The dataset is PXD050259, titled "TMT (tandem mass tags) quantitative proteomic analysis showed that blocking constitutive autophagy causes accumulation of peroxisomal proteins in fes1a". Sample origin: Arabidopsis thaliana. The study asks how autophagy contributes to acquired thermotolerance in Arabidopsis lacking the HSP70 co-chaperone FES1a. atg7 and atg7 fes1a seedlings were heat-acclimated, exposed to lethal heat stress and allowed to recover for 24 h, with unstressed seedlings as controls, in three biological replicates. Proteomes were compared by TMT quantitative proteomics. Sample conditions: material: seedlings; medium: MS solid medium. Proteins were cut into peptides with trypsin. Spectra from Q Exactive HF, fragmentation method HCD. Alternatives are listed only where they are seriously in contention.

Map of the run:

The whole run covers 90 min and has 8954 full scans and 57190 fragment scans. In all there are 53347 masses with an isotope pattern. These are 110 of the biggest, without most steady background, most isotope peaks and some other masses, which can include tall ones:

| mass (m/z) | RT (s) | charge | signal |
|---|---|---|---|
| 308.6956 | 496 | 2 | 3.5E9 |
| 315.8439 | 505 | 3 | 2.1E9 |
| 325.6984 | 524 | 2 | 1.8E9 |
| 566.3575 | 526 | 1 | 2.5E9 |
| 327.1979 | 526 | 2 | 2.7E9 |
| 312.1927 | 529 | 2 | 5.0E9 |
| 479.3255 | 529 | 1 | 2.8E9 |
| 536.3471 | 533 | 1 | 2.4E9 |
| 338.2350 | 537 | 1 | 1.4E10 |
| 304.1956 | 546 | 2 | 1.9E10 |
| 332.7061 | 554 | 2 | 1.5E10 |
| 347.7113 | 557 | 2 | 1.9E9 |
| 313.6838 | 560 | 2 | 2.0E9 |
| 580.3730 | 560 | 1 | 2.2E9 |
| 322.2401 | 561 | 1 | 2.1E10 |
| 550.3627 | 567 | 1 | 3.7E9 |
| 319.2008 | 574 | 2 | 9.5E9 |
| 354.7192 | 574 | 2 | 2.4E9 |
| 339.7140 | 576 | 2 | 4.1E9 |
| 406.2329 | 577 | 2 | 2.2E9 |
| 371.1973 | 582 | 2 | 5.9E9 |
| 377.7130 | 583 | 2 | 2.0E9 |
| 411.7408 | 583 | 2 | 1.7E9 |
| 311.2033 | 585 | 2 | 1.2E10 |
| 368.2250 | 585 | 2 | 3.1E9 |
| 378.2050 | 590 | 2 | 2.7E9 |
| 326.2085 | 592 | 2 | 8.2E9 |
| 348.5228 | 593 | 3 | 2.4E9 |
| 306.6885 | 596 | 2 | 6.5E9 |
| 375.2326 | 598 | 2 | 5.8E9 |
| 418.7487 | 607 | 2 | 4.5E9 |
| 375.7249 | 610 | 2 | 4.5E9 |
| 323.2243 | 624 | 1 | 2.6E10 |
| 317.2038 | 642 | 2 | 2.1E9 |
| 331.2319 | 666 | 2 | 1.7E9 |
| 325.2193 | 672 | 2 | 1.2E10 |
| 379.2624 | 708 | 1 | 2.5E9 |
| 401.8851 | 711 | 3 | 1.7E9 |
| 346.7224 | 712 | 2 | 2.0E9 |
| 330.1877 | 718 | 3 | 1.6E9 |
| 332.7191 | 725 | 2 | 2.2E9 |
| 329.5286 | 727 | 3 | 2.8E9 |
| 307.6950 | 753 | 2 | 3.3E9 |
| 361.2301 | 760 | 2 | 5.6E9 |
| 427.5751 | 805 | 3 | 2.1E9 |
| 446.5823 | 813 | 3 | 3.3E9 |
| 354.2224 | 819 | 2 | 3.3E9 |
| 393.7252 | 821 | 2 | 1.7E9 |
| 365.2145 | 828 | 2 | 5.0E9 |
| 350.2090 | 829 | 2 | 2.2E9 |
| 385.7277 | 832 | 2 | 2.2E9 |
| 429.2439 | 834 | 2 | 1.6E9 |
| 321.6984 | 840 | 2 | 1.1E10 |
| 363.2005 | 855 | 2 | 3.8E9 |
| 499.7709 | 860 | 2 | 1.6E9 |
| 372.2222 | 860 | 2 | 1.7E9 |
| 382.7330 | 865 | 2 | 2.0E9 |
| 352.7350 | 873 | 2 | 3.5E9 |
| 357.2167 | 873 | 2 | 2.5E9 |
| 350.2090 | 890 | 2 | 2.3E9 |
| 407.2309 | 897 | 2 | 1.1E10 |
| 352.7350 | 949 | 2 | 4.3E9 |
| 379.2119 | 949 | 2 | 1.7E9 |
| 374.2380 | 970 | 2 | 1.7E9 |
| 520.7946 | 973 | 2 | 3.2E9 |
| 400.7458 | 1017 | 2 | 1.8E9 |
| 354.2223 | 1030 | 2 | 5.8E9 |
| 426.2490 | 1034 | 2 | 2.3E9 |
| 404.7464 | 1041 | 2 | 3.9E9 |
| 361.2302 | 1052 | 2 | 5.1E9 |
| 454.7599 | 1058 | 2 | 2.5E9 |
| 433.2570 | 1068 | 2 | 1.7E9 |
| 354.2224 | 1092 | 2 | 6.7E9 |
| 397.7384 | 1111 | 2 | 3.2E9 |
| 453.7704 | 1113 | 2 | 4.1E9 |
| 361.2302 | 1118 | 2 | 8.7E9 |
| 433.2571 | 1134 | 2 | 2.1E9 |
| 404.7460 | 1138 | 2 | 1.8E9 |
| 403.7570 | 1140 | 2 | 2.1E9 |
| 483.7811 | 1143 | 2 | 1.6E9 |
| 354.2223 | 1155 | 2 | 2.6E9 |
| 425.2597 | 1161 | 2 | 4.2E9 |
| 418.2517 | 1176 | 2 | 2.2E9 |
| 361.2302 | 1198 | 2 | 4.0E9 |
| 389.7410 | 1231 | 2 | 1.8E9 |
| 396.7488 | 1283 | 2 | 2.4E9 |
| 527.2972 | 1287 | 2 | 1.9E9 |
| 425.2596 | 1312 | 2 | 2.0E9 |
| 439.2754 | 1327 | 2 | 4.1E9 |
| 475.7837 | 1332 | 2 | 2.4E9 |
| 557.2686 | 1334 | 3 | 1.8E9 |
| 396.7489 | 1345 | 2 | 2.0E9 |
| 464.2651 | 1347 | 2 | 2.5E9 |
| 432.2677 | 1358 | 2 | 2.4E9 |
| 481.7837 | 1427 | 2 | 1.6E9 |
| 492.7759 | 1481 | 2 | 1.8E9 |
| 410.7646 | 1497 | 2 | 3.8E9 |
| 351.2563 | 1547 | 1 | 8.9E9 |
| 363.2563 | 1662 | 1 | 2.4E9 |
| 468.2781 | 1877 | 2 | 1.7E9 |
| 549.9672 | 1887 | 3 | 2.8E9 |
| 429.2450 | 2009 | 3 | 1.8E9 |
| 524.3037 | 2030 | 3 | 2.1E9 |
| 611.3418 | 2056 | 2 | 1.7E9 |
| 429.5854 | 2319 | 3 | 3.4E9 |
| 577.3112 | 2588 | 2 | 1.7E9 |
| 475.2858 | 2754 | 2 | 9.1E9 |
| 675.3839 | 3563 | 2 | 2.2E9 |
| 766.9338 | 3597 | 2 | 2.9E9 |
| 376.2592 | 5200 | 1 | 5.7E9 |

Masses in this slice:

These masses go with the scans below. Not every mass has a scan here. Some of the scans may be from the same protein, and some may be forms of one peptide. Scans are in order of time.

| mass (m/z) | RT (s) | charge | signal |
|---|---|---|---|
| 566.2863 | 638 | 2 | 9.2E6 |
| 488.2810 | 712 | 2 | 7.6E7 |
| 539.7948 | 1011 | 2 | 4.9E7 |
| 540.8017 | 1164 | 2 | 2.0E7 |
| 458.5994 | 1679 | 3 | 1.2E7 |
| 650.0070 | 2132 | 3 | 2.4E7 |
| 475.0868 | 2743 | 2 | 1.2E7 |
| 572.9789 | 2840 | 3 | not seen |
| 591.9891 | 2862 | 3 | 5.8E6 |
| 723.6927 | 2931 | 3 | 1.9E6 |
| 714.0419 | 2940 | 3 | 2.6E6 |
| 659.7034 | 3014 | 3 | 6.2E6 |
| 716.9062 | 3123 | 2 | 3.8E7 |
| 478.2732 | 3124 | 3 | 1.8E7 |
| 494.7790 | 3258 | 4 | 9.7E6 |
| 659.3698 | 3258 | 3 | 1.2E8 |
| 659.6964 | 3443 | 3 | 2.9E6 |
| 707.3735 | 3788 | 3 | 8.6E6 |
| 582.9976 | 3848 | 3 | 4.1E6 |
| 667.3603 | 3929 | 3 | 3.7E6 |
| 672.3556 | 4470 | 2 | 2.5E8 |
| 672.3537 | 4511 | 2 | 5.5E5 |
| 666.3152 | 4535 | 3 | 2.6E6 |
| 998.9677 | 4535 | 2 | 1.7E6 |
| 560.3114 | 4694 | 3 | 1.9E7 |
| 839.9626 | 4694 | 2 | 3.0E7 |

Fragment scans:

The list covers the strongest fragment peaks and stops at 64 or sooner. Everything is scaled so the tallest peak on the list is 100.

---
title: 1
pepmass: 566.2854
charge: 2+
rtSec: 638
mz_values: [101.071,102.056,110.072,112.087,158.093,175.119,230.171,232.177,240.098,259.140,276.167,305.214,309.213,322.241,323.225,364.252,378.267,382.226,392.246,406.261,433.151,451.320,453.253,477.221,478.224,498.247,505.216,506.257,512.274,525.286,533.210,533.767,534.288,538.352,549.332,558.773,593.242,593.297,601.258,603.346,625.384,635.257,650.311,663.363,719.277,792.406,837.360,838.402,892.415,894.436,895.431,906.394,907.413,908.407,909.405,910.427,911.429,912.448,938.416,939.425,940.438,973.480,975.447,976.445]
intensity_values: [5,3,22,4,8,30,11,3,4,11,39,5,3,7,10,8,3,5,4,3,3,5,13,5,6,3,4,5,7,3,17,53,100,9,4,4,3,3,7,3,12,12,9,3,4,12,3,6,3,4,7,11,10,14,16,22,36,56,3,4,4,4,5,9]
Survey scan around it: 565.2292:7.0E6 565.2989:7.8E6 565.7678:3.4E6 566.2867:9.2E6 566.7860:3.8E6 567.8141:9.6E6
Rank 1: [+304.2071]-SM[+15.9949]STETR
Reliability: 0.99
From: ATP-dependent zinc metalloprotease FTSH 4, mitochondrial (FTSH4, O80983)
Fragment assignments: [(175.119, "y1"), (276.167, "y2"), (506.257, "y4"), (392.246, "b1"), (158.093, "y1-NH3"), (259.140, "y2-NH3"), (663.363, "b4-CH4SO"), (792.406, "b5-CH4SO"), (364.252, "a1"), (534.288, "prec-CH4SO²⁺"), (102.056, "immonium E"), (112.087, "immonium R-NH3"), (305.214, "cleaved tag")]

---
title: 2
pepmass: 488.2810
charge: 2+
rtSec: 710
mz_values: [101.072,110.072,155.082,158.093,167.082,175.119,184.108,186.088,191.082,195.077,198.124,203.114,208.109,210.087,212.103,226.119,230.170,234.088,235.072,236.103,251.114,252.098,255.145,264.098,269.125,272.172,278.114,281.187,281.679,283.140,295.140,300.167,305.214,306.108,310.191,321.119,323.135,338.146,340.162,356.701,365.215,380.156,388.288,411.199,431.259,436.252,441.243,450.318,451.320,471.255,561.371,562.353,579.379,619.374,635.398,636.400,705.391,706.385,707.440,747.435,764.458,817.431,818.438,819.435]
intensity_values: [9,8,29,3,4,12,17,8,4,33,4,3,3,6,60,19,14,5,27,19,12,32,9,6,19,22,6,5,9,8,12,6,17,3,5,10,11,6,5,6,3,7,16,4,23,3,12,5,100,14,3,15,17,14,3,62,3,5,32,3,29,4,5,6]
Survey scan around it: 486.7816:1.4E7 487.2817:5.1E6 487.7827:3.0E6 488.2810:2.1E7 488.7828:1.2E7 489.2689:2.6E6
Rank 1: NPGAGQK[+304.2071]
Reliability: 0.99
From: Pectinesterase/pectinesterase inhibitor 18 (PME18, Q1JPL7)
Fragment assignments: [(451.320, "y1"), (579.379, "y2"), (636.400, "y3"), (707.440, "y4"), (764.458, "y5"), (431.259, "y6²⁺"), (212.103, "b2"), (269.125, "b3"), (340.162, "b4"), (561.371, "y2-H2O"), (562.353, "y2-NH3"), (619.374, "y3-NH3"), (747.435, "y5-NH3"), (195.077, "b2-NH3"), (251.114, "b3-H2O"), (252.098, "b3-NH3"), (323.135, "b4-NH3"), (380.156, "b5-NH3"), (184.108, "a2"), (155.082, "int(PG)"), (158.093, "int(GQ-CO)"), (186.088, "int(GQ)"), (226.119, "int(PGA)"), (283.140, "int(PGAG)"), (411.199, "int(PGAGQ)"), (101.072, "immonium Q"), (305.214, "cleaved tag")]

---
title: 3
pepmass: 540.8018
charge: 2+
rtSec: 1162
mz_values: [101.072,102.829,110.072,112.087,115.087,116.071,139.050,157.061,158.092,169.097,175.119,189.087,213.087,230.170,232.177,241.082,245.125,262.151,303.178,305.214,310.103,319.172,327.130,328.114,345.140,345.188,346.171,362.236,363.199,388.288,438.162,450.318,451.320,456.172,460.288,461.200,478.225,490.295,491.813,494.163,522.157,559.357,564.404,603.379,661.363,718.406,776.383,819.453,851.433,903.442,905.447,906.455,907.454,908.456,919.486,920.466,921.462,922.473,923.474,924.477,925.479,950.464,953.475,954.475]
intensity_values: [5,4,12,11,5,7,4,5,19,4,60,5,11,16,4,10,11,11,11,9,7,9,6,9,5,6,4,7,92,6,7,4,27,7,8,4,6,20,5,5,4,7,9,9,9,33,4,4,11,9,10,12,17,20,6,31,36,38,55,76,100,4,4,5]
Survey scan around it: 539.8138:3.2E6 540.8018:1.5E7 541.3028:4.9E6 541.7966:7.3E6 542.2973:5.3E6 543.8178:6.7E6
Rank 1: [+304.2071]-GQLDTSR
Reliability: 0.99
From: Protein transport protein SEC23 D (SEC23D, Q9ZQH3)
Fragment assignments: [(175.119, "y1"), (262.151, "y2"), (363.199, "y3"), (478.225, "y4"), (362.236, "b1"), (490.295, "b2"), (603.379, "b3"), (718.406, "b4"), (819.453, "b5"), (158.092, "y1-NH3"), (245.125, "y2-NH3"), (345.188, "y3-H2O"), (346.171, "y3-NH3"), (461.200, "y4-NH3"), (101.072, "immonium Q"), (112.087, "immonium R-NH3"), (305.214, "cleaved tag")]

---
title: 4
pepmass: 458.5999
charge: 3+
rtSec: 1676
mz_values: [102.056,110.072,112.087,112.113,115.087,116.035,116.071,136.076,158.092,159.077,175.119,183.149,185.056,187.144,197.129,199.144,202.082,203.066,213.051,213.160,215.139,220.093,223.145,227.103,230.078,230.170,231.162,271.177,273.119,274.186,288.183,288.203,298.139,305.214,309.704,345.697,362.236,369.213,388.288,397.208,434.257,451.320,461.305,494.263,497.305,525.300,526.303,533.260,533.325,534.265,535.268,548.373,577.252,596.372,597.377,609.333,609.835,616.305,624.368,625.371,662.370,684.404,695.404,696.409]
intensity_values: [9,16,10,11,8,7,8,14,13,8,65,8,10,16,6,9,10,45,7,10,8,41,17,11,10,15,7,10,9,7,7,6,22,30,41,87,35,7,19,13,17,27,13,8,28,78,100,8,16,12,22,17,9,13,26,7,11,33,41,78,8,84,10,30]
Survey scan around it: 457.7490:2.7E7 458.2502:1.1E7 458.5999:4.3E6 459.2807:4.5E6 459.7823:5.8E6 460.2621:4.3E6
Rank 1: [+304.2071]-RNDPEAVIR
Reliability: 0.99
From: ATP-dependent zinc metalloprotease FTSH 4, mitochondrial (FTSH4, O80983)
Fragment assignments: [(175.119, "y1"), (288.203, "y2"), (684.404, "y6"), (231.162, "b1²⁺"), (288.183, "b2²⁺"), (345.697, "b3²⁺"), (494.263, "b6²⁺"), (158.092, "y1-NH3"), (271.177, "y2-NH3"), (298.139, "int(PEA)"), (397.208, "int(PEAV)"), (102.056, "immonium E"), (112.087, "immonium R-NH3"), (305.214, "cleaved tag")]

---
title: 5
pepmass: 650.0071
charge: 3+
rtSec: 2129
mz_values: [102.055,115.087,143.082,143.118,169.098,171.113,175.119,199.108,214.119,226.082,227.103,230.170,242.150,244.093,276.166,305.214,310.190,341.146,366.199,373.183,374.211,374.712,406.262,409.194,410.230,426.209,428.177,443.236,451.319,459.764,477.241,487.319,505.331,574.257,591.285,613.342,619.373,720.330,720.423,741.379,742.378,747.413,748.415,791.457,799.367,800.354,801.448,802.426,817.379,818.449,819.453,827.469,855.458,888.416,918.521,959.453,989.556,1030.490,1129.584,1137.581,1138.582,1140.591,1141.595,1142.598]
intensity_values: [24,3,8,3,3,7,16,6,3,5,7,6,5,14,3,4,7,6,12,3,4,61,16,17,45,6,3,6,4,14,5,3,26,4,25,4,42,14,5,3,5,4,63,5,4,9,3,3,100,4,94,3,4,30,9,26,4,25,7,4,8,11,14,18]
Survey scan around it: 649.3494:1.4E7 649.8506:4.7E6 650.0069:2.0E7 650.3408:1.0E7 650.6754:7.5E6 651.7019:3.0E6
Rank 1: [+304.2071]-TVNEAVAAAPENSNTR
Reliability: 0.99
From: Pectinesterase/pectinesterase inhibitor 18 (PME18, Q1JPL7)
Fragment assignments: [(175.119, "y1"), (276.166, "y2"), (477.241, "y4"), (591.285, "y5"), (720.330, "y6"), (817.379, "y7"), (409.194, "y7²⁺"), (888.416, "y8"), (959.453, "y9"), (1030.490, "y10"), (406.262, "b1"), (505.331, "b2"), (619.373, "b3"), (748.415, "b4"), (819.453, "b5"), (918.521, "b6"), (989.556, "b7"), (373.183, "y3-NH3"), (574.257, "y5-NH3"), (799.367, "y7-H2O"), (800.354, "y7-NH3"), (487.319, "b2-H2O"), (801.448, "b5-H2O"), (802.426, "b5-NH3"), (720.423, "a4"), (791.457, "a5"), (115.087, "int(AA-CO)"), (143.082, "int(AA)"), (143.118, "int(AV-CO)"), (169.098, "int(AP)"), (171.113, "int(AV)"), (199.108, "int(PE-CO)"), (214.119, "int(VN)"), (226.082, "int(NE-H2O)"), (227.103, "int(PE)"), (242.150, "int(AVA)"), (244.093, "int(NE)"), (341.146, "int(PEN)"), (428.177, "int(PENS)"), (102.055, "immonium E"), (305.214, "cleaved tag")]

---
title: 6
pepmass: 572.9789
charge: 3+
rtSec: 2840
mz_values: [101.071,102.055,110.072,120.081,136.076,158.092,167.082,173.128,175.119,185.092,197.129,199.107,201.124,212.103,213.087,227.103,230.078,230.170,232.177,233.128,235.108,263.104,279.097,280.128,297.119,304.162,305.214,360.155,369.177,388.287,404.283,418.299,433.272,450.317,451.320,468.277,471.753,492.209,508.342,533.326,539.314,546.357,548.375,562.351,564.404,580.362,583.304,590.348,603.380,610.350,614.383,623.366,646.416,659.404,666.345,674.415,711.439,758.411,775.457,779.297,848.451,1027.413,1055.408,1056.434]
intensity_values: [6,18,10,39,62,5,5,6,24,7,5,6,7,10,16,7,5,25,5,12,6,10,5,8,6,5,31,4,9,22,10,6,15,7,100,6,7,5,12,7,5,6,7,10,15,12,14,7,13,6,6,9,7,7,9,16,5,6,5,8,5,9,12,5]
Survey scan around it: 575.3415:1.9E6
Rank 1: [+304.2071]-VM[+15.9949]DVTVEDGK[+304.2071]
Reliability: 0.90
From: D-amino-acid transaminase, chloroplastic (DAAT, Q8L493)
Fragment assignments: [(451.320, "y1"), (508.342, "y2"), (623.366, "y3"), (404.283, "b1"), (666.345, "b3"), (848.451, "b5-H2O"), (102.055, "immonium E"), (305.214, "cleaved tag")]

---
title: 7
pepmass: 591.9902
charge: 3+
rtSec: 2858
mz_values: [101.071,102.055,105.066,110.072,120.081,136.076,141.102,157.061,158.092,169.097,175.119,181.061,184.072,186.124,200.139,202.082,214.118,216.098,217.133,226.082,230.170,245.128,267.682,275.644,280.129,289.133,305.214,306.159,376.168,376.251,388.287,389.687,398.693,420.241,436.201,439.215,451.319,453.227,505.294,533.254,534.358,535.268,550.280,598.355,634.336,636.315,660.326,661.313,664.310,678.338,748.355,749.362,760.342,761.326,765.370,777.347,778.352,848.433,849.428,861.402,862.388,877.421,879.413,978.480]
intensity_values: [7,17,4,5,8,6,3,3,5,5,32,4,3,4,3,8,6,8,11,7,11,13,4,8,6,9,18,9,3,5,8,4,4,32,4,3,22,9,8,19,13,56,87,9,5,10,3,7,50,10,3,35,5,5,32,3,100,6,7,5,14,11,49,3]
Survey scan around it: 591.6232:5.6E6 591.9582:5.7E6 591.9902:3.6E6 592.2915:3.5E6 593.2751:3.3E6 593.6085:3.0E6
Rank 1: [+304.2071]-AEEDVTNIM[+15.9949]K[+304.2071]
Reliability: 0.90
From: K(+) efflux antiporter 1, chloroplastic (KEA1, Q9ZTZ7)
Fragment assignments: [(451.319, "y1"), (598.355, "y2"), (376.251, "b1"), (505.294, "b2"), (634.336, "b3"), (749.362, "b4"), (848.433, "b5"), (534.358, "y2-CH4SO"), (102.055, "immonium E"), (305.214, "cleaved tag")]

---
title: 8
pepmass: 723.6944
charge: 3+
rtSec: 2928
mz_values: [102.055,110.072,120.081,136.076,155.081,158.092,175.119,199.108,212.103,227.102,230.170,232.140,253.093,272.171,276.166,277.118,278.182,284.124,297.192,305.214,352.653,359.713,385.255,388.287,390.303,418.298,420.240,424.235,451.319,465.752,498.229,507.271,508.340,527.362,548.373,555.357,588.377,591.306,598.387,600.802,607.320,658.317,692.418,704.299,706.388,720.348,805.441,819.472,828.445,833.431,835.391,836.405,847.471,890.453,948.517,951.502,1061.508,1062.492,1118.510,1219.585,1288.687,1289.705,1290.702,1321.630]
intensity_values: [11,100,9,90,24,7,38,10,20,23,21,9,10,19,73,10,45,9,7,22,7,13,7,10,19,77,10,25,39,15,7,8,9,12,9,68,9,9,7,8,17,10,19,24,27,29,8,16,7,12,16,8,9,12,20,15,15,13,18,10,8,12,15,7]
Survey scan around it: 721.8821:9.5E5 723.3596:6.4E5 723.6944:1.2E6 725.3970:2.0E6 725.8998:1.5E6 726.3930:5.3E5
Rank 1: [+304.2071]-DENGIGPAC[+57.0215]GSN[+0.9840]GHLLPR
Reliability: 0.95
From: Protein transport protein SEC23 D (SEC23D, Q9ZQH3)
Fragment assignments: [(175.119, "y1"), (272.171, "y2"), (385.255, "y3"), (692.418, "y6"), (951.502, "y9"), (420.240, "b1"), (720.348, "b4"), (833.431, "b5"), (890.453, "b6"), (158.092, "y1-NH3"), (805.441, "a5"), (102.055, "immonium E"), (110.072, "immonium H"), (305.214, "cleaved tag")]

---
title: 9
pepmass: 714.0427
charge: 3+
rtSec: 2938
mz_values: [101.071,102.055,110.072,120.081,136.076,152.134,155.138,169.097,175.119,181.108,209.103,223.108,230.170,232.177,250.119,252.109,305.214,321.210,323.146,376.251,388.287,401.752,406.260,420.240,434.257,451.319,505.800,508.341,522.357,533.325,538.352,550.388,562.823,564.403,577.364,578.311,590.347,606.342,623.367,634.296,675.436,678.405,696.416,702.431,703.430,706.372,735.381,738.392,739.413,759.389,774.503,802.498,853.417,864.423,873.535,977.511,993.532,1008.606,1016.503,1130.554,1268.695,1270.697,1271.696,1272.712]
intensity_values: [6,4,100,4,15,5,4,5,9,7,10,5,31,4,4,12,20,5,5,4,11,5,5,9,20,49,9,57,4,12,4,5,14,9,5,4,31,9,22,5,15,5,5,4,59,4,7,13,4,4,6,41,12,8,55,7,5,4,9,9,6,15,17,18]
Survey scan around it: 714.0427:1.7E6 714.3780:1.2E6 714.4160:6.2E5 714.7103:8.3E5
Rank 1: [+304.2071]-EVGLVAHNYDDN[+0.9840]GK[+304.2071]
Reliability: 0.99
From: ATP-dependent zinc metalloprotease FTSH 4, mitochondrial (FTSH4, O80983)
Fragment assignments: [(451.319, "y1"), (508.341, "y2"), (623.367, "y3"), (738.392, "y4"), (853.417, "y5"), (634.296, "y8²⁺"), (434.257, "b1"), (533.325, "b2"), (590.347, "b3"), (703.430, "b4"), (802.498, "b5"), (873.535, "b6"), (505.800, "b7²⁺"), (562.823, "b8²⁺"), (606.342, "y3-NH3"), (406.260, "a1"), (675.436, "a4"), (774.503, "a5"), (181.108, "int(AH-CO)"), (209.103, "int(AH)"), (252.109, "int(HN)"), (323.146, "int(AHN)"), (102.055, "immonium E"), (110.072, "immonium H"), (136.076, "immonium Y"), (305.214, "cleaved tag")]

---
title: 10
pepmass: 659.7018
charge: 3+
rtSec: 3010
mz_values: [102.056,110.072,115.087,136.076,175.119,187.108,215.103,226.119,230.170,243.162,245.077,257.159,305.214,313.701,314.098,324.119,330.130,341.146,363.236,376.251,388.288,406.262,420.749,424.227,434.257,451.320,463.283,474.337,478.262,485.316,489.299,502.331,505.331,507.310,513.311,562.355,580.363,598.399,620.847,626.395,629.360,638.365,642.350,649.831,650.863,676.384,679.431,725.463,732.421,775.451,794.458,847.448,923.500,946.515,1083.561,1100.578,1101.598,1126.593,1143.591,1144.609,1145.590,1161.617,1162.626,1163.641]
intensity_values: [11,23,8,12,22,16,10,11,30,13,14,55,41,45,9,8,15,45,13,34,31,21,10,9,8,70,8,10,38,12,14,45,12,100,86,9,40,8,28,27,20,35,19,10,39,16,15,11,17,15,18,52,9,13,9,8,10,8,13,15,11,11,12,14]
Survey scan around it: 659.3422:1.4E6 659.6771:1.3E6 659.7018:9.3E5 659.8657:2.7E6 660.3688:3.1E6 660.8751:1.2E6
Rank 1: [+304.2071]-AHLVN[+0.9840]DVEDVEK[+304.2071]
Reliability: 0.99
From: Soluble inorganic pyrophosphatase 6, chloroplastic (PPA6, Q9LXC9)
Fragment assignments: [(451.320, "y1"), (580.363, "y2"), (679.431, "y3"), (794.458, "y4"), (923.500, "y5"), (376.251, "b1"), (513.311, "b2"), (257.159, "b2²⁺"), (626.395, "b3"), (313.701, "b3²⁺"), (725.463, "b4"), (363.236, "b4²⁺"), (420.749, "b5²⁺"), (478.262, "b6²⁺"), (649.831, "b9²⁺"), (562.355, "y2-H2O"), (485.316, "a2"), (598.399, "a3"), (330.130, "int(VN[+0.9840]D)"), (102.056, "immonium E"), (110.072, "immonium H"), (305.214, "cleaved tag")]

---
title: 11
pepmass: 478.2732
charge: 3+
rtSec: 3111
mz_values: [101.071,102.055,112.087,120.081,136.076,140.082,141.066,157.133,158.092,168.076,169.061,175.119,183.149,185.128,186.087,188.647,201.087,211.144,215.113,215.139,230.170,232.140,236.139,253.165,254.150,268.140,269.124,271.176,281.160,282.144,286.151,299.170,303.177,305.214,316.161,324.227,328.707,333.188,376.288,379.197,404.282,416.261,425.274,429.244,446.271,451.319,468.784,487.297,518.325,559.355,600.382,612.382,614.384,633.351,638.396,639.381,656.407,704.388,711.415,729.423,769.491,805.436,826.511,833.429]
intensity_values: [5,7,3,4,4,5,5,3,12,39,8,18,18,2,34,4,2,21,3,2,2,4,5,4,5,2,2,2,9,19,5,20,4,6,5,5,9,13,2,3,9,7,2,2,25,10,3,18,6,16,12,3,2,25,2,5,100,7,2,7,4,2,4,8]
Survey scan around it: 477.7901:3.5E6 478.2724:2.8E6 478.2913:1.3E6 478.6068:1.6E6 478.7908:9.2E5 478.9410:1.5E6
Rank 1: [+304.2071]-VNDAEIALQR
Reliability: 0.99
From: K(+) efflux antiporter 1, chloroplastic (KEA1, Q9ZTZ7) (or a close relative)
Fragment assignments: [(175.119, "y1"), (303.177, "y2"), (416.261, "y3"), (487.297, "y4"), (600.382, "y5"), (729.423, "y6"), (404.282, "b1"), (518.325, "b2"), (633.351, "b3"), (704.388, "b4"), (833.429, "b5"), (158.092, "y1-NH3"), (286.151, "y2-NH3"), (711.415, "y6-H2O"), (376.288, "a1"), (805.436, "a5"), (101.071, "immonium Q"), (102.055, "immonium E"), (112.087, "immonium R-NH3"), (305.214, "cleaved tag")]

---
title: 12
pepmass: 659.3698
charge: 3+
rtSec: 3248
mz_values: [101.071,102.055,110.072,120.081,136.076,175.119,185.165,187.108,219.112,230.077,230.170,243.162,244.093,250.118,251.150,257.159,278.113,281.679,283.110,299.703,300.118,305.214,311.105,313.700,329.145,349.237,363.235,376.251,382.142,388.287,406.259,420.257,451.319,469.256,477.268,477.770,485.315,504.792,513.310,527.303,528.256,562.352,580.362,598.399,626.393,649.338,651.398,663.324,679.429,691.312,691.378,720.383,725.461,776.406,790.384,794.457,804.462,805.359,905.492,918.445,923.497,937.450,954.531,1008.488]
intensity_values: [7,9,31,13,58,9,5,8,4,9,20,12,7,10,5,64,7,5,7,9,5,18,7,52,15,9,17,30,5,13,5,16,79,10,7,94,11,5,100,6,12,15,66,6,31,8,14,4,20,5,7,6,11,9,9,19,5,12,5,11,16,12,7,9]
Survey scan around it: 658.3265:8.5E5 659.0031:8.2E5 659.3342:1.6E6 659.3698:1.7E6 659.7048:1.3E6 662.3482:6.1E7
Relative to scan 10, the neutral mass is about 1.00 Da lighter. Recurring here: scan 10's b3²⁺, b4, b4²⁺, y1, y2, y3, y4 and y5. Moved by the same mass, divided by the ion's charge: that scan's b5²⁺ to 420.257, b6²⁺ to 477.770, b9²⁺ to 649.338.
Rank 1: [+304.2071]-AHLVNDVEDVEK[+304.2071]
Reliability: 0.99
From: Soluble inorganic pyrophosphatase 6, chloroplastic (PPA6, Q9LXC9)
Fragment assignments: [(451.319, "y1"), (580.362, "y2"), (679.429, "y3"), (794.457, "y4"), (923.497, "y5"), (376.251, "b1"), (513.310, "b2"), (257.159, "b2²⁺"), (626.393, "b3"), (313.700, "b3²⁺"), (725.461, "b4"), (363.235, "b4²⁺"), (420.257, "b5²⁺"), (954.531, "b6"), (477.770, "b6²⁺"), (527.303, "b7²⁺"), (649.338, "b9²⁺"), (562.352, "y2-H2O"), (281.679, "y2-H2O²⁺"), (905.492, "y5-H2O"), (469.256, "b6-NH3²⁺"), (485.315, "a2"), (598.399, "a3"), (230.077, "int(ND)"), (251.150, "int(HL)"), (329.145, "int(VND)"), (102.055, "immonium E"), (110.072, "immonium H"), (305.214, "cleaved tag")]

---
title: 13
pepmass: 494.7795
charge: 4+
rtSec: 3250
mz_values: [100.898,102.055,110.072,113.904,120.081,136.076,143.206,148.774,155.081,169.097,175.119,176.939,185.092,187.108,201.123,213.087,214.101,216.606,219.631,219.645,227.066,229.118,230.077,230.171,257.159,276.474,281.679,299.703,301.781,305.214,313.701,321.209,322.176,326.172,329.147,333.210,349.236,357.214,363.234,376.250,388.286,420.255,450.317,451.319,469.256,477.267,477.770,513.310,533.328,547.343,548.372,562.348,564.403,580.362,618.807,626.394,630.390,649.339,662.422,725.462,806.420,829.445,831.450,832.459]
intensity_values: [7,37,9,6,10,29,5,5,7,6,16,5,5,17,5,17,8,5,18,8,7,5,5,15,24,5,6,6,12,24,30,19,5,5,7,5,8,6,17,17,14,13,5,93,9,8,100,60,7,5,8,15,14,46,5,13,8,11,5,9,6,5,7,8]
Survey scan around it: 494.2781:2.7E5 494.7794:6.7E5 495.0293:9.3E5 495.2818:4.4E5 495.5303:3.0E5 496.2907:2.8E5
Same neutral mass as scan 12, at another charge and at about the same time. Recurring here: scan 12's b3²⁺, b4, b4²⁺, b5²⁺, b6²⁺, b9²⁺, y1 and y2.
Rank 1: [+304.2071]-AHLVNDVEDVEK[+304.2071]
Reliability: 0.99
From: Soluble inorganic pyrophosphatase 6, chloroplastic (PPA6, Q9LXC9)
Fragment assignments: [(451.319, "y1"), (580.362, "y2"), (376.250, "b1"), (513.310, "b2"), (257.159, "b2²⁺"), (626.394, "b3"), (313.701, "b3²⁺"), (725.462, "b4"), (363.234, "b4²⁺"), (420.255, "b5²⁺"), (477.770, "b6²⁺"), (649.339, "b9²⁺"), (562.348, "y2-H2O"), (281.679, "y2-H2O²⁺"), (469.256, "b6-NH3²⁺"), (201.123, "int(VE-CO)"), (229.118, "int(VE)"), (230.077, "int(ND)"), (329.147, "int(VND)"), (102.055, "immonium E"), (110.072, "immonium H"), (305.214, "cleaved tag")]

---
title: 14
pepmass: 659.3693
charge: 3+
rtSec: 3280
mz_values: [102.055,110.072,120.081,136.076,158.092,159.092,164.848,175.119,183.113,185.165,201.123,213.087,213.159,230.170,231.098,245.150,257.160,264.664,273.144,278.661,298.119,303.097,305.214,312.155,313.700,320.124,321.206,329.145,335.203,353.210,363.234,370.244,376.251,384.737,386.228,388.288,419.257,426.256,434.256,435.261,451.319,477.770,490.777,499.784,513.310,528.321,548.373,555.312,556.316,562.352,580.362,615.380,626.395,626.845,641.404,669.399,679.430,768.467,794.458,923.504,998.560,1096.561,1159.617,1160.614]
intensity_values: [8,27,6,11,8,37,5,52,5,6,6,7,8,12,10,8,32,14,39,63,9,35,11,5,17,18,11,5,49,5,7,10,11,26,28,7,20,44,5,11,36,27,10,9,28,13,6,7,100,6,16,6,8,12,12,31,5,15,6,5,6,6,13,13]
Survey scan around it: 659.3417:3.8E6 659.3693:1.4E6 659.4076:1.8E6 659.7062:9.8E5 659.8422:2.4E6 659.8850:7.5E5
Same precursor as scan 12. The peaks in common include that scan's b3²⁺, b4²⁺, b6²⁺, y1, y2, y3, y4 and y5.
Rank 1: [+304.2071]-AHLVNDVEDVEK[+304.2071]
Reliability: 0.99
From: Soluble inorganic pyrophosphatase 6, chloroplastic (PPA6, Q9LXC9)
Fragment assignments: [(451.319, "y1"), (580.362, "y2"), (679.430, "y3"), (794.458, "y4"), (923.504, "y5"), (376.251, "b1"), (513.310, "b2"), (257.160, "b2²⁺"), (626.395, "b3"), (313.700, "b3²⁺"), (363.234, "b4²⁺"), (477.770, "b6²⁺"), (562.352, "y2-H2O"), (329.145, "int(VND)"), (102.055, "immonium E"), (110.072, "immonium H"), (305.214, "cleaved tag")]

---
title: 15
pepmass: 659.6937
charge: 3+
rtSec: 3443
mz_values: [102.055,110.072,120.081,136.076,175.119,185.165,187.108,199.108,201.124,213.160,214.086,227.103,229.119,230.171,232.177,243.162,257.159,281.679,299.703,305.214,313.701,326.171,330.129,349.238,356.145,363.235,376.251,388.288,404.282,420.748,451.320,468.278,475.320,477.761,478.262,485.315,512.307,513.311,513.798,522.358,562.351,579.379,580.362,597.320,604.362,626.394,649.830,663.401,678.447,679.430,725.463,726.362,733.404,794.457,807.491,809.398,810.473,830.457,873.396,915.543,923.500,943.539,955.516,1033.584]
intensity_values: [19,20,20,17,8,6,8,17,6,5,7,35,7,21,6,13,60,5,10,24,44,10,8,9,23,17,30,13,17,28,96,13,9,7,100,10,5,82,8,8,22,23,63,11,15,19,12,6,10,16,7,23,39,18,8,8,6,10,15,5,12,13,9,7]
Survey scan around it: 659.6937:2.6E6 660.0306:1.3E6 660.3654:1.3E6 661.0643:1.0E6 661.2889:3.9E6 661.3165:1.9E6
Same precursor as scan 10, but 7 min later. Shared peaks include scan 10's b5²⁺, b6²⁺, b9²⁺, y1, y2, y3, y4 and y5.
Rank 1: [+304.2071]-AHLVN[+0.9840]DVEDVEK[+304.2071]
Reliability: 0.99
From: Soluble inorganic pyrophosphatase 6, chloroplastic (PPA6, Q9LXC9)
Fragment assignments: [(451.320, "y1"), (580.362, "y2"), (679.430, "y3"), (794.457, "y4"), (923.500, "y5"), (376.251, "b1"), (513.311, "b2"), (257.159, "b2²⁺"), (626.394, "b3"), (313.701, "b3²⁺"), (725.463, "b4"), (363.235, "b4²⁺"), (420.748, "b5²⁺"), (955.516, "b6"), (478.262, "b6²⁺"), (649.830, "b9²⁺"), (562.351, "y2-H2O"), (281.679, "y2-H2O²⁺"), (485.315, "a2"), (185.165, "int(LV-CO)"), (201.124, "int(VE-CO)"), (213.160, "int(LV)"), (229.119, "int(VE)"), (330.129, "int(VN[+0.9840]D)"), (102.055, "immonium E"), (110.072, "immonium H"), (305.214, "cleaved tag")]

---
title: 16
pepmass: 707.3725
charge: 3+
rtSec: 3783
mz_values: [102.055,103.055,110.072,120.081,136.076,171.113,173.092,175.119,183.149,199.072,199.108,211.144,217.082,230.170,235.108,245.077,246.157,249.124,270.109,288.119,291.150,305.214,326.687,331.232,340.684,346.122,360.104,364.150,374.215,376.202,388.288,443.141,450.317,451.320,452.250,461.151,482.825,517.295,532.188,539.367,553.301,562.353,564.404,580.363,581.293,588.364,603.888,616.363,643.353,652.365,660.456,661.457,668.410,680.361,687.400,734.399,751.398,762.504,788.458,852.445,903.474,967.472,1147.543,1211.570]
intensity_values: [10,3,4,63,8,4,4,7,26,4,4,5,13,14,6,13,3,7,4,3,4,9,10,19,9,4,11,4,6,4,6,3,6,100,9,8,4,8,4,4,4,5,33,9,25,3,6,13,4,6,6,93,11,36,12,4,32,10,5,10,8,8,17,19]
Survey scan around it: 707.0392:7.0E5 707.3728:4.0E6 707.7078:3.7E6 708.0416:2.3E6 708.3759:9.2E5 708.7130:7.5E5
Rank 1: [+304.2071]-M[+15.9949]EVATDEDFTPIK[+304.2071]
Reliability: 0.99
From: Soluble inorganic pyrophosphatase 6, chloroplastic (PPA6, Q9LXC9)
Fragment assignments: [(451.320, "y1"), (564.404, "y2"), (661.457, "y3"), (331.232, "y3²⁺"), (762.504, "y4"), (452.250, "b1"), (581.293, "b2"), (680.361, "b3"), (751.398, "b4"), (852.445, "b5"), (967.472, "b6"), (517.295, "b2-CH4SO"), (616.363, "b3-CH4SO"), (687.400, "b4-CH4SO"), (903.474, "b6-CH4SO"), (1147.543, "b8-CH4SO"), (553.301, "a2"), (652.365, "a3"), (171.113, "int(VA)"), (173.092, "int(AT)"), (183.149, "int(PI-CO)"), (199.072, "int(TD-H2O)"), (199.108, "int(TP)"), (211.144, "int(PI)"), (217.082, "int(TD)"), (245.077, "int(DE)"), (249.124, "int(FT)"), (270.109, "int(ATD-H2O)"), (288.119, "int(ATD)"), (346.122, "int(TDE)"), (360.104, "int(DED)"), (364.150, "int(DFT)"), (461.151, "int(TDED)"), (102.055, "immonium E"), (120.081, "immonium F"), (305.214, "cleaved tag")]

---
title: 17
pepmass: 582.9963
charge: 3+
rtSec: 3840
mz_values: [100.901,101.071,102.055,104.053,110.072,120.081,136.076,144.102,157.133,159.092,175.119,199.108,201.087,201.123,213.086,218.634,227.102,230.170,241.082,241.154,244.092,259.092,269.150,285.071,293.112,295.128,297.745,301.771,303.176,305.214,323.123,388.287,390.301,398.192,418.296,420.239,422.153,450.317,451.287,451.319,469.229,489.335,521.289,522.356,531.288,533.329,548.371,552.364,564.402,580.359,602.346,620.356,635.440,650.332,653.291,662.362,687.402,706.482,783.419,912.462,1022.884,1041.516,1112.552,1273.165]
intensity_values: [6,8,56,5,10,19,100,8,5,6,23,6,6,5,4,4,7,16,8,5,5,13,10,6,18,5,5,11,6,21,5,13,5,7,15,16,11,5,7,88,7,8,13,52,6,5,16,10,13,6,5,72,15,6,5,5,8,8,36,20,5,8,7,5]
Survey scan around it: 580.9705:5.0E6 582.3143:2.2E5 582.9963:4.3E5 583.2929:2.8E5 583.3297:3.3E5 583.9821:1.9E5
Rank 1: [+304.2071]-DTVYEEALAK[+304.2071]
Reliability: 0.99
From: K(+) efflux antiporter 1, chloroplastic (KEA1, Q9ZTZ7)
Fragment assignments: [(451.319, "y1"), (522.356, "y2"), (635.440, "y3"), (706.482, "y4"), (420.239, "b1"), (521.289, "b2"), (620.356, "b3"), (783.419, "b4"), (912.462, "b5"), (1112.552, "b7"), (602.346, "b3-H2O"), (201.087, "int(EA)"), (201.123, "int(TV)"), (241.082, "int(EE-H2O)"), (259.092, "int(EE)"), (293.112, "int(YE)"), (422.153, "int(YEE)"), (102.055, "immonium E"), (136.076, "immonium Y"), (305.214, "cleaved tag")]

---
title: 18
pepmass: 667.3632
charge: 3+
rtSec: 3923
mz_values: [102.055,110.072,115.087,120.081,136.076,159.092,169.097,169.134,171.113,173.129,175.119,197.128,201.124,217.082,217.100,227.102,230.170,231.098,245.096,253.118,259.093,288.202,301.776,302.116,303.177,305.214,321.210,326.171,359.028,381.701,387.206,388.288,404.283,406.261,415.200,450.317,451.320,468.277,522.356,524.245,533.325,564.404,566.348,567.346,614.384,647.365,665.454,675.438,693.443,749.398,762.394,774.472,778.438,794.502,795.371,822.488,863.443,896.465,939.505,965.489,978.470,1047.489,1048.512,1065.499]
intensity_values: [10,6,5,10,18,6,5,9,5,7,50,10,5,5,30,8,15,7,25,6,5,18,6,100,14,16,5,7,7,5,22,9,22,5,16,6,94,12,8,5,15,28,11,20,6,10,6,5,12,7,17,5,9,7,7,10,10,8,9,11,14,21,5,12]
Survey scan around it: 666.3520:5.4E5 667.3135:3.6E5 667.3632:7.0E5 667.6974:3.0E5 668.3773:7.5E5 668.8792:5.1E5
Rank 1: [+304.2071]-VENDTDSLEELK[+304.2071]
Reliability: 0.99
From: K(+) efflux antiporter 1, chloroplastic (KEA1, Q9ZTZ7)
Fragment assignments: [(451.320, "y1"), (564.404, "y2"), (693.443, "y3"), (822.488, "y4"), (404.283, "b1"), (533.325, "b2"), (647.365, "b3"), (762.394, "b4"), (863.443, "b5"), (978.470, "b6"), (1065.499, "b7"), (675.438, "y3-H2O"), (1047.489, "b7-H2O"), (102.055, "immonium E"), (305.214, "cleaved tag")]

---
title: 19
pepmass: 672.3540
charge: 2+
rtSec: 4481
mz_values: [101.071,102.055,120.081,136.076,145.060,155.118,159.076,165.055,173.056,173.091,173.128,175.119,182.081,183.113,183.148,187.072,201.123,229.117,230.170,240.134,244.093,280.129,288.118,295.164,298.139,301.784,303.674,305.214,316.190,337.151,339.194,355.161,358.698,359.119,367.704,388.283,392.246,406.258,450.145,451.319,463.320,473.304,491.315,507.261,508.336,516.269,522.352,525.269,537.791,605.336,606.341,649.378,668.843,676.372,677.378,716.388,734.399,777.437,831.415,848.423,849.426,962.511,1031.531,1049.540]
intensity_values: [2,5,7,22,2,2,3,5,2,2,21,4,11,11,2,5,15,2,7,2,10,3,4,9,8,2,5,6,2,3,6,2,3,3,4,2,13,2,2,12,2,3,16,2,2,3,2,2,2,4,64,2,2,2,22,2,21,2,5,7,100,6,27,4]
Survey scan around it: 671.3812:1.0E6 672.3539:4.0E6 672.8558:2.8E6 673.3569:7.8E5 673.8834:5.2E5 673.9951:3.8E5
Rank 1: [+304.2071]-SVDAGDLSLY
Reliability: 0.99
From: Soluble inorganic pyrophosphatase 6, chloroplastic (PPA6, Q9LXC9)
Fragment assignments: [(182.081, "y1"), (295.164, "y2"), (392.246, "b1"), (491.315, "b2"), (606.341, "b3"), (677.378, "b4"), (734.399, "b5"), (849.426, "b6"), (962.511, "b7"), (1049.540, "b8"), (473.304, "b2-H2O"), (716.388, "b5-H2O"), (831.415, "b6-H2O"), (1031.531, "b8-H2O"), (463.320, "a2"), (145.060, "int(GD-CO)"), (159.076, "int(DA-CO)"), (173.056, "int(GD)"), (173.128, "int(LS-CO)"), (183.113, "int(LS-H2O)"), (187.072, "int(DA)"), (201.123, "int(LS)"), (229.117, "int(DL)"), (244.093, "int(DAG)"), (359.119, "int(DAGD)"), (136.076, "immonium Y"), (305.214, "cleaved tag")]

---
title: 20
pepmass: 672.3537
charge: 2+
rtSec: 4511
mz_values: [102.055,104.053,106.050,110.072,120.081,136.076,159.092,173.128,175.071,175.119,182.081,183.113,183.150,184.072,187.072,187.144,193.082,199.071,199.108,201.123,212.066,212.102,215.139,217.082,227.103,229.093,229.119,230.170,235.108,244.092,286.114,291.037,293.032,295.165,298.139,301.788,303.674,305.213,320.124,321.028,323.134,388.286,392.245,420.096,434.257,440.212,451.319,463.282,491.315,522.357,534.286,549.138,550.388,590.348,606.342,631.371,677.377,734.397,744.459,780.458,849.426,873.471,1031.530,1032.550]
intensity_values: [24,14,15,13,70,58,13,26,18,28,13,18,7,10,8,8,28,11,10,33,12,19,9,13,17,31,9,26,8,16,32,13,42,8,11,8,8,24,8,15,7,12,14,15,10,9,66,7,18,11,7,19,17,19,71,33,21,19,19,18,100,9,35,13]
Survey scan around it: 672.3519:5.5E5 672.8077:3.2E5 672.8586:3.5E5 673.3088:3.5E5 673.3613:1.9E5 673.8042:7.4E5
The same precursor as scan 19. The peaks in common include that scan's b1, b2, b3, b4, b5, b6, y1 and y2.
Rank 1: [+304.2071]-SVDAGDLSLY
Reliability: 0.99
From: Soluble inorganic pyrophosphatase 6, chloroplastic (PPA6, Q9LXC9)
Fragment assignments: [(182.081, "y1"), (295.165, "y2"), (392.245, "b1"), (491.315, "b2"), (606.342, "b3"), (677.377, "b4"), (734.397, "b5"), (849.426, "b6"), (1031.530, "b8-H2O"), (244.092, "int(DAG)"), (136.076, "immonium Y"), (305.213, "cleaved tag")]

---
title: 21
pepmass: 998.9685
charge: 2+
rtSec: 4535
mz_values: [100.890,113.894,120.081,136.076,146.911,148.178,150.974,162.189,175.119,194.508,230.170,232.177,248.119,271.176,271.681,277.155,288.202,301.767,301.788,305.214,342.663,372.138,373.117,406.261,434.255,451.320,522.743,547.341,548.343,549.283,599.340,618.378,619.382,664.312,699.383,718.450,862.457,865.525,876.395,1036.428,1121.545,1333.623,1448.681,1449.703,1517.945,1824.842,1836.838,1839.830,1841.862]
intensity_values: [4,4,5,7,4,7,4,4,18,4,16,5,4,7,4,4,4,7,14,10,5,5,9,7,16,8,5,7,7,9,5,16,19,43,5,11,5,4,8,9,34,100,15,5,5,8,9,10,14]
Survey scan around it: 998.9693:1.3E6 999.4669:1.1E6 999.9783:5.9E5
Rank 1: [+304.2071]-EDDPDC[+57.0215]VYTFYLR
Reliability: 0.99
From: PLAT domain-containing protein 1 (PLAT1, O65660)
Fragment assignments: [(175.119, "y1"), (288.202, "y2"), (699.383, "y5"), (862.457, "y6"), (1121.545, "y8"), (1333.623, "y10"), (434.255, "b1"), (549.283, "b2"), (664.312, "b3"), (876.395, "b5"), (1036.428, "b6"), (271.176, "y2-NH3"), (406.261, "a1"), (277.155, "int(YL)"), (373.117, "int(PDC[+57.0215])"), (120.081, "immonium F"), (136.076, "immonium Y"), (305.214, "cleaved tag")]

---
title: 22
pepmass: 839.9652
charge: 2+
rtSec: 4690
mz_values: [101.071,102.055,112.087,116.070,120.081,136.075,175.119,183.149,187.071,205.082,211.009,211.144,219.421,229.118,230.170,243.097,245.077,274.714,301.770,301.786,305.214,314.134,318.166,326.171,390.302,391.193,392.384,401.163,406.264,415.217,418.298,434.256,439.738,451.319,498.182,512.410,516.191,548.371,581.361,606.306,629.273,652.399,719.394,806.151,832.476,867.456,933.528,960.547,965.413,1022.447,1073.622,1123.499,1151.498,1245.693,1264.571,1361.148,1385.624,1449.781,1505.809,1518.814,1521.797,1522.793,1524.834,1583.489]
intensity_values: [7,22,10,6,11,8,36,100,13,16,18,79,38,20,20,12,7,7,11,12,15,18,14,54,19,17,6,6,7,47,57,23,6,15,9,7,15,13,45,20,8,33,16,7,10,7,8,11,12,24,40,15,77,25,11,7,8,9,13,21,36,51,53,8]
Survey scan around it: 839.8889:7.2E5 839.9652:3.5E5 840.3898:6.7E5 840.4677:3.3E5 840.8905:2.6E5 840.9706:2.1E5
Rank 1: [+304.2071]-EGDILTLLESER
Reliability: 0.99
From: Small ribosomal subunit protein eS28z/eS28y (RPS28A, Q9SR73)
Fragment assignments: [(175.119, "y1"), (391.193, "y3"), (960.547, "y8"), (1073.622, "y9"), (1245.693, "y11"), (434.256, "b1"), (606.306, "b3"), (719.394, "b4"), (832.476, "b5"), (933.528, "b6"), (415.217, "y7-H2O²⁺"), (406.264, "a1"), (102.055, "immonium E"), (112.087, "immonium R-NH3"), (305.214, "cleaved tag")]

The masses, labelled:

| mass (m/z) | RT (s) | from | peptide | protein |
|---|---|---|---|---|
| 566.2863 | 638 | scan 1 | [+304.2071]-SM[+15.9949]STETR | FTSH4 |
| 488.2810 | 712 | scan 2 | NPGAGQK[+304.2071] | PME18 |
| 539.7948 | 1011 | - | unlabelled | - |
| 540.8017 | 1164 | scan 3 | [+304.2071]-GQLDTSR | SEC23D |
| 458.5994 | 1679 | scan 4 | [+304.2071]-RNDPEAVIR | FTSH4 |
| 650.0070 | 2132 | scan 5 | [+304.2071]-TVNEAVAAAPENSNTR | PME18 |
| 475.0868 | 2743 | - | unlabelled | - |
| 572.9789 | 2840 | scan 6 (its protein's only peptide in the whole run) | [+304.2071]-VM[+15.9949]DVTVEDGK[+304.2071] | DAAT (rests on one peptide) |
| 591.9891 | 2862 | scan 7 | [+304.2071]-AEEDVTNIM[+15.9949]K[+304.2071] | KEA1 |
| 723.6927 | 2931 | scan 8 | [+304.2071]-DENGIGPAC[+57.0215]GSN[+0.9840]GHLLPR | SEC23D |
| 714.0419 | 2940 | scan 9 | [+304.2071]-EVGLVAHNYDDN[+0.9840]GK[+304.2071] | FTSH4 |
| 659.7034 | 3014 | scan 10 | [+304.2071]-AHLVN[+0.9840]DVEDVEK[+304.2071] | PPA6 |
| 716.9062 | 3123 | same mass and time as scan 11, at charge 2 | [+304.2071]-VNDAEIALQR | KEA1 (or a close relative) |
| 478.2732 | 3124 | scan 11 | [+304.2071]-VNDAEIALQR | KEA1 (or a close relative) |
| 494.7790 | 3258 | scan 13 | [+304.2071]-AHLVNDVEDVEK[+304.2071] | PPA6 |
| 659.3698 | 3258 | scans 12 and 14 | [+304.2071]-AHLVNDVEDVEK[+304.2071] | PPA6 |
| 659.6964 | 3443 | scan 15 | [+304.2071]-AHLVN[+0.9840]DVEDVEK[+304.2071] | PPA6 |
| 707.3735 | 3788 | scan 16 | [+304.2071]-M[+15.9949]EVATDEDFTPIK[+304.2071] | PPA6 |
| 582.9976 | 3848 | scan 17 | [+304.2071]-DTVYEEALAK[+304.2071] | KEA1 |
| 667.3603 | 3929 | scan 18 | [+304.2071]-VENDTDSLEELK[+304.2071] | KEA1 |
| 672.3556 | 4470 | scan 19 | [+304.2071]-SVDAGDLSLY | PPA6 |
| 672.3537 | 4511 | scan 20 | [+304.2071]-SVDAGDLSLY | PPA6 |
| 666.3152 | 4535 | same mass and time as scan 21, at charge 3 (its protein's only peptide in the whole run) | [+304.2071]-EDDPDC[+57.0215]VYTFYLR | PLAT1 (rests on one peptide) |
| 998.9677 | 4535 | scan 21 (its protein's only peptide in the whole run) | [+304.2071]-EDDPDC[+57.0215]VYTFYLR | PLAT1 (rests on one peptide) |
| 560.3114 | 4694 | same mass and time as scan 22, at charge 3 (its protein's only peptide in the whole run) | [+304.2071]-EGDILTLLESER | RPS28A (rests on one peptide) |
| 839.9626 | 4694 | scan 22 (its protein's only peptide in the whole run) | [+304.2071]-EGDILTLLESER | RPS28A (rests on one peptide) |

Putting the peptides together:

- Scans 1, 4 and 9: 3 peptides of ATP-dependent zinc metalloprotease FTSH 4, mitochondrial (FTSH4, O80983). These scans cover residues 82-90 and 584-604 of its 717 residues.
- Scans 2 and 5: 2 peptides of Pectinesterase/pectinesterase inhibitor 18 (PME18, Q1JPL7). These scans cover residues 259-274 and 414-420 of its 557 residues.
- Scans 3 and 8: 2 peptides of Protein transport protein SEC23 D (SEC23D, Q9ZQH3). These scans cover residues 35-52 and 285-291 of its 745 residues.
- Scans 7, 11, 17 and 18: 4 peptides of K(+) efflux antiporter 1, chloroplastic (KEA1, Q9ZTZ7). These scans cover residues 134-145, 199-208, 312-321 and 337-346 of its 1193 residues. 1 of the peptides could also come from a close relative.
- Scans 10, 12, 13, 14, 15, 16, 19 and 20: 3 peptides of Soluble inorganic pyrophosphatase 6, chloroplastic (PPA6, Q9LXC9). These scans cover residues 119-131, 223-234 and 291-300 of its 300 residues.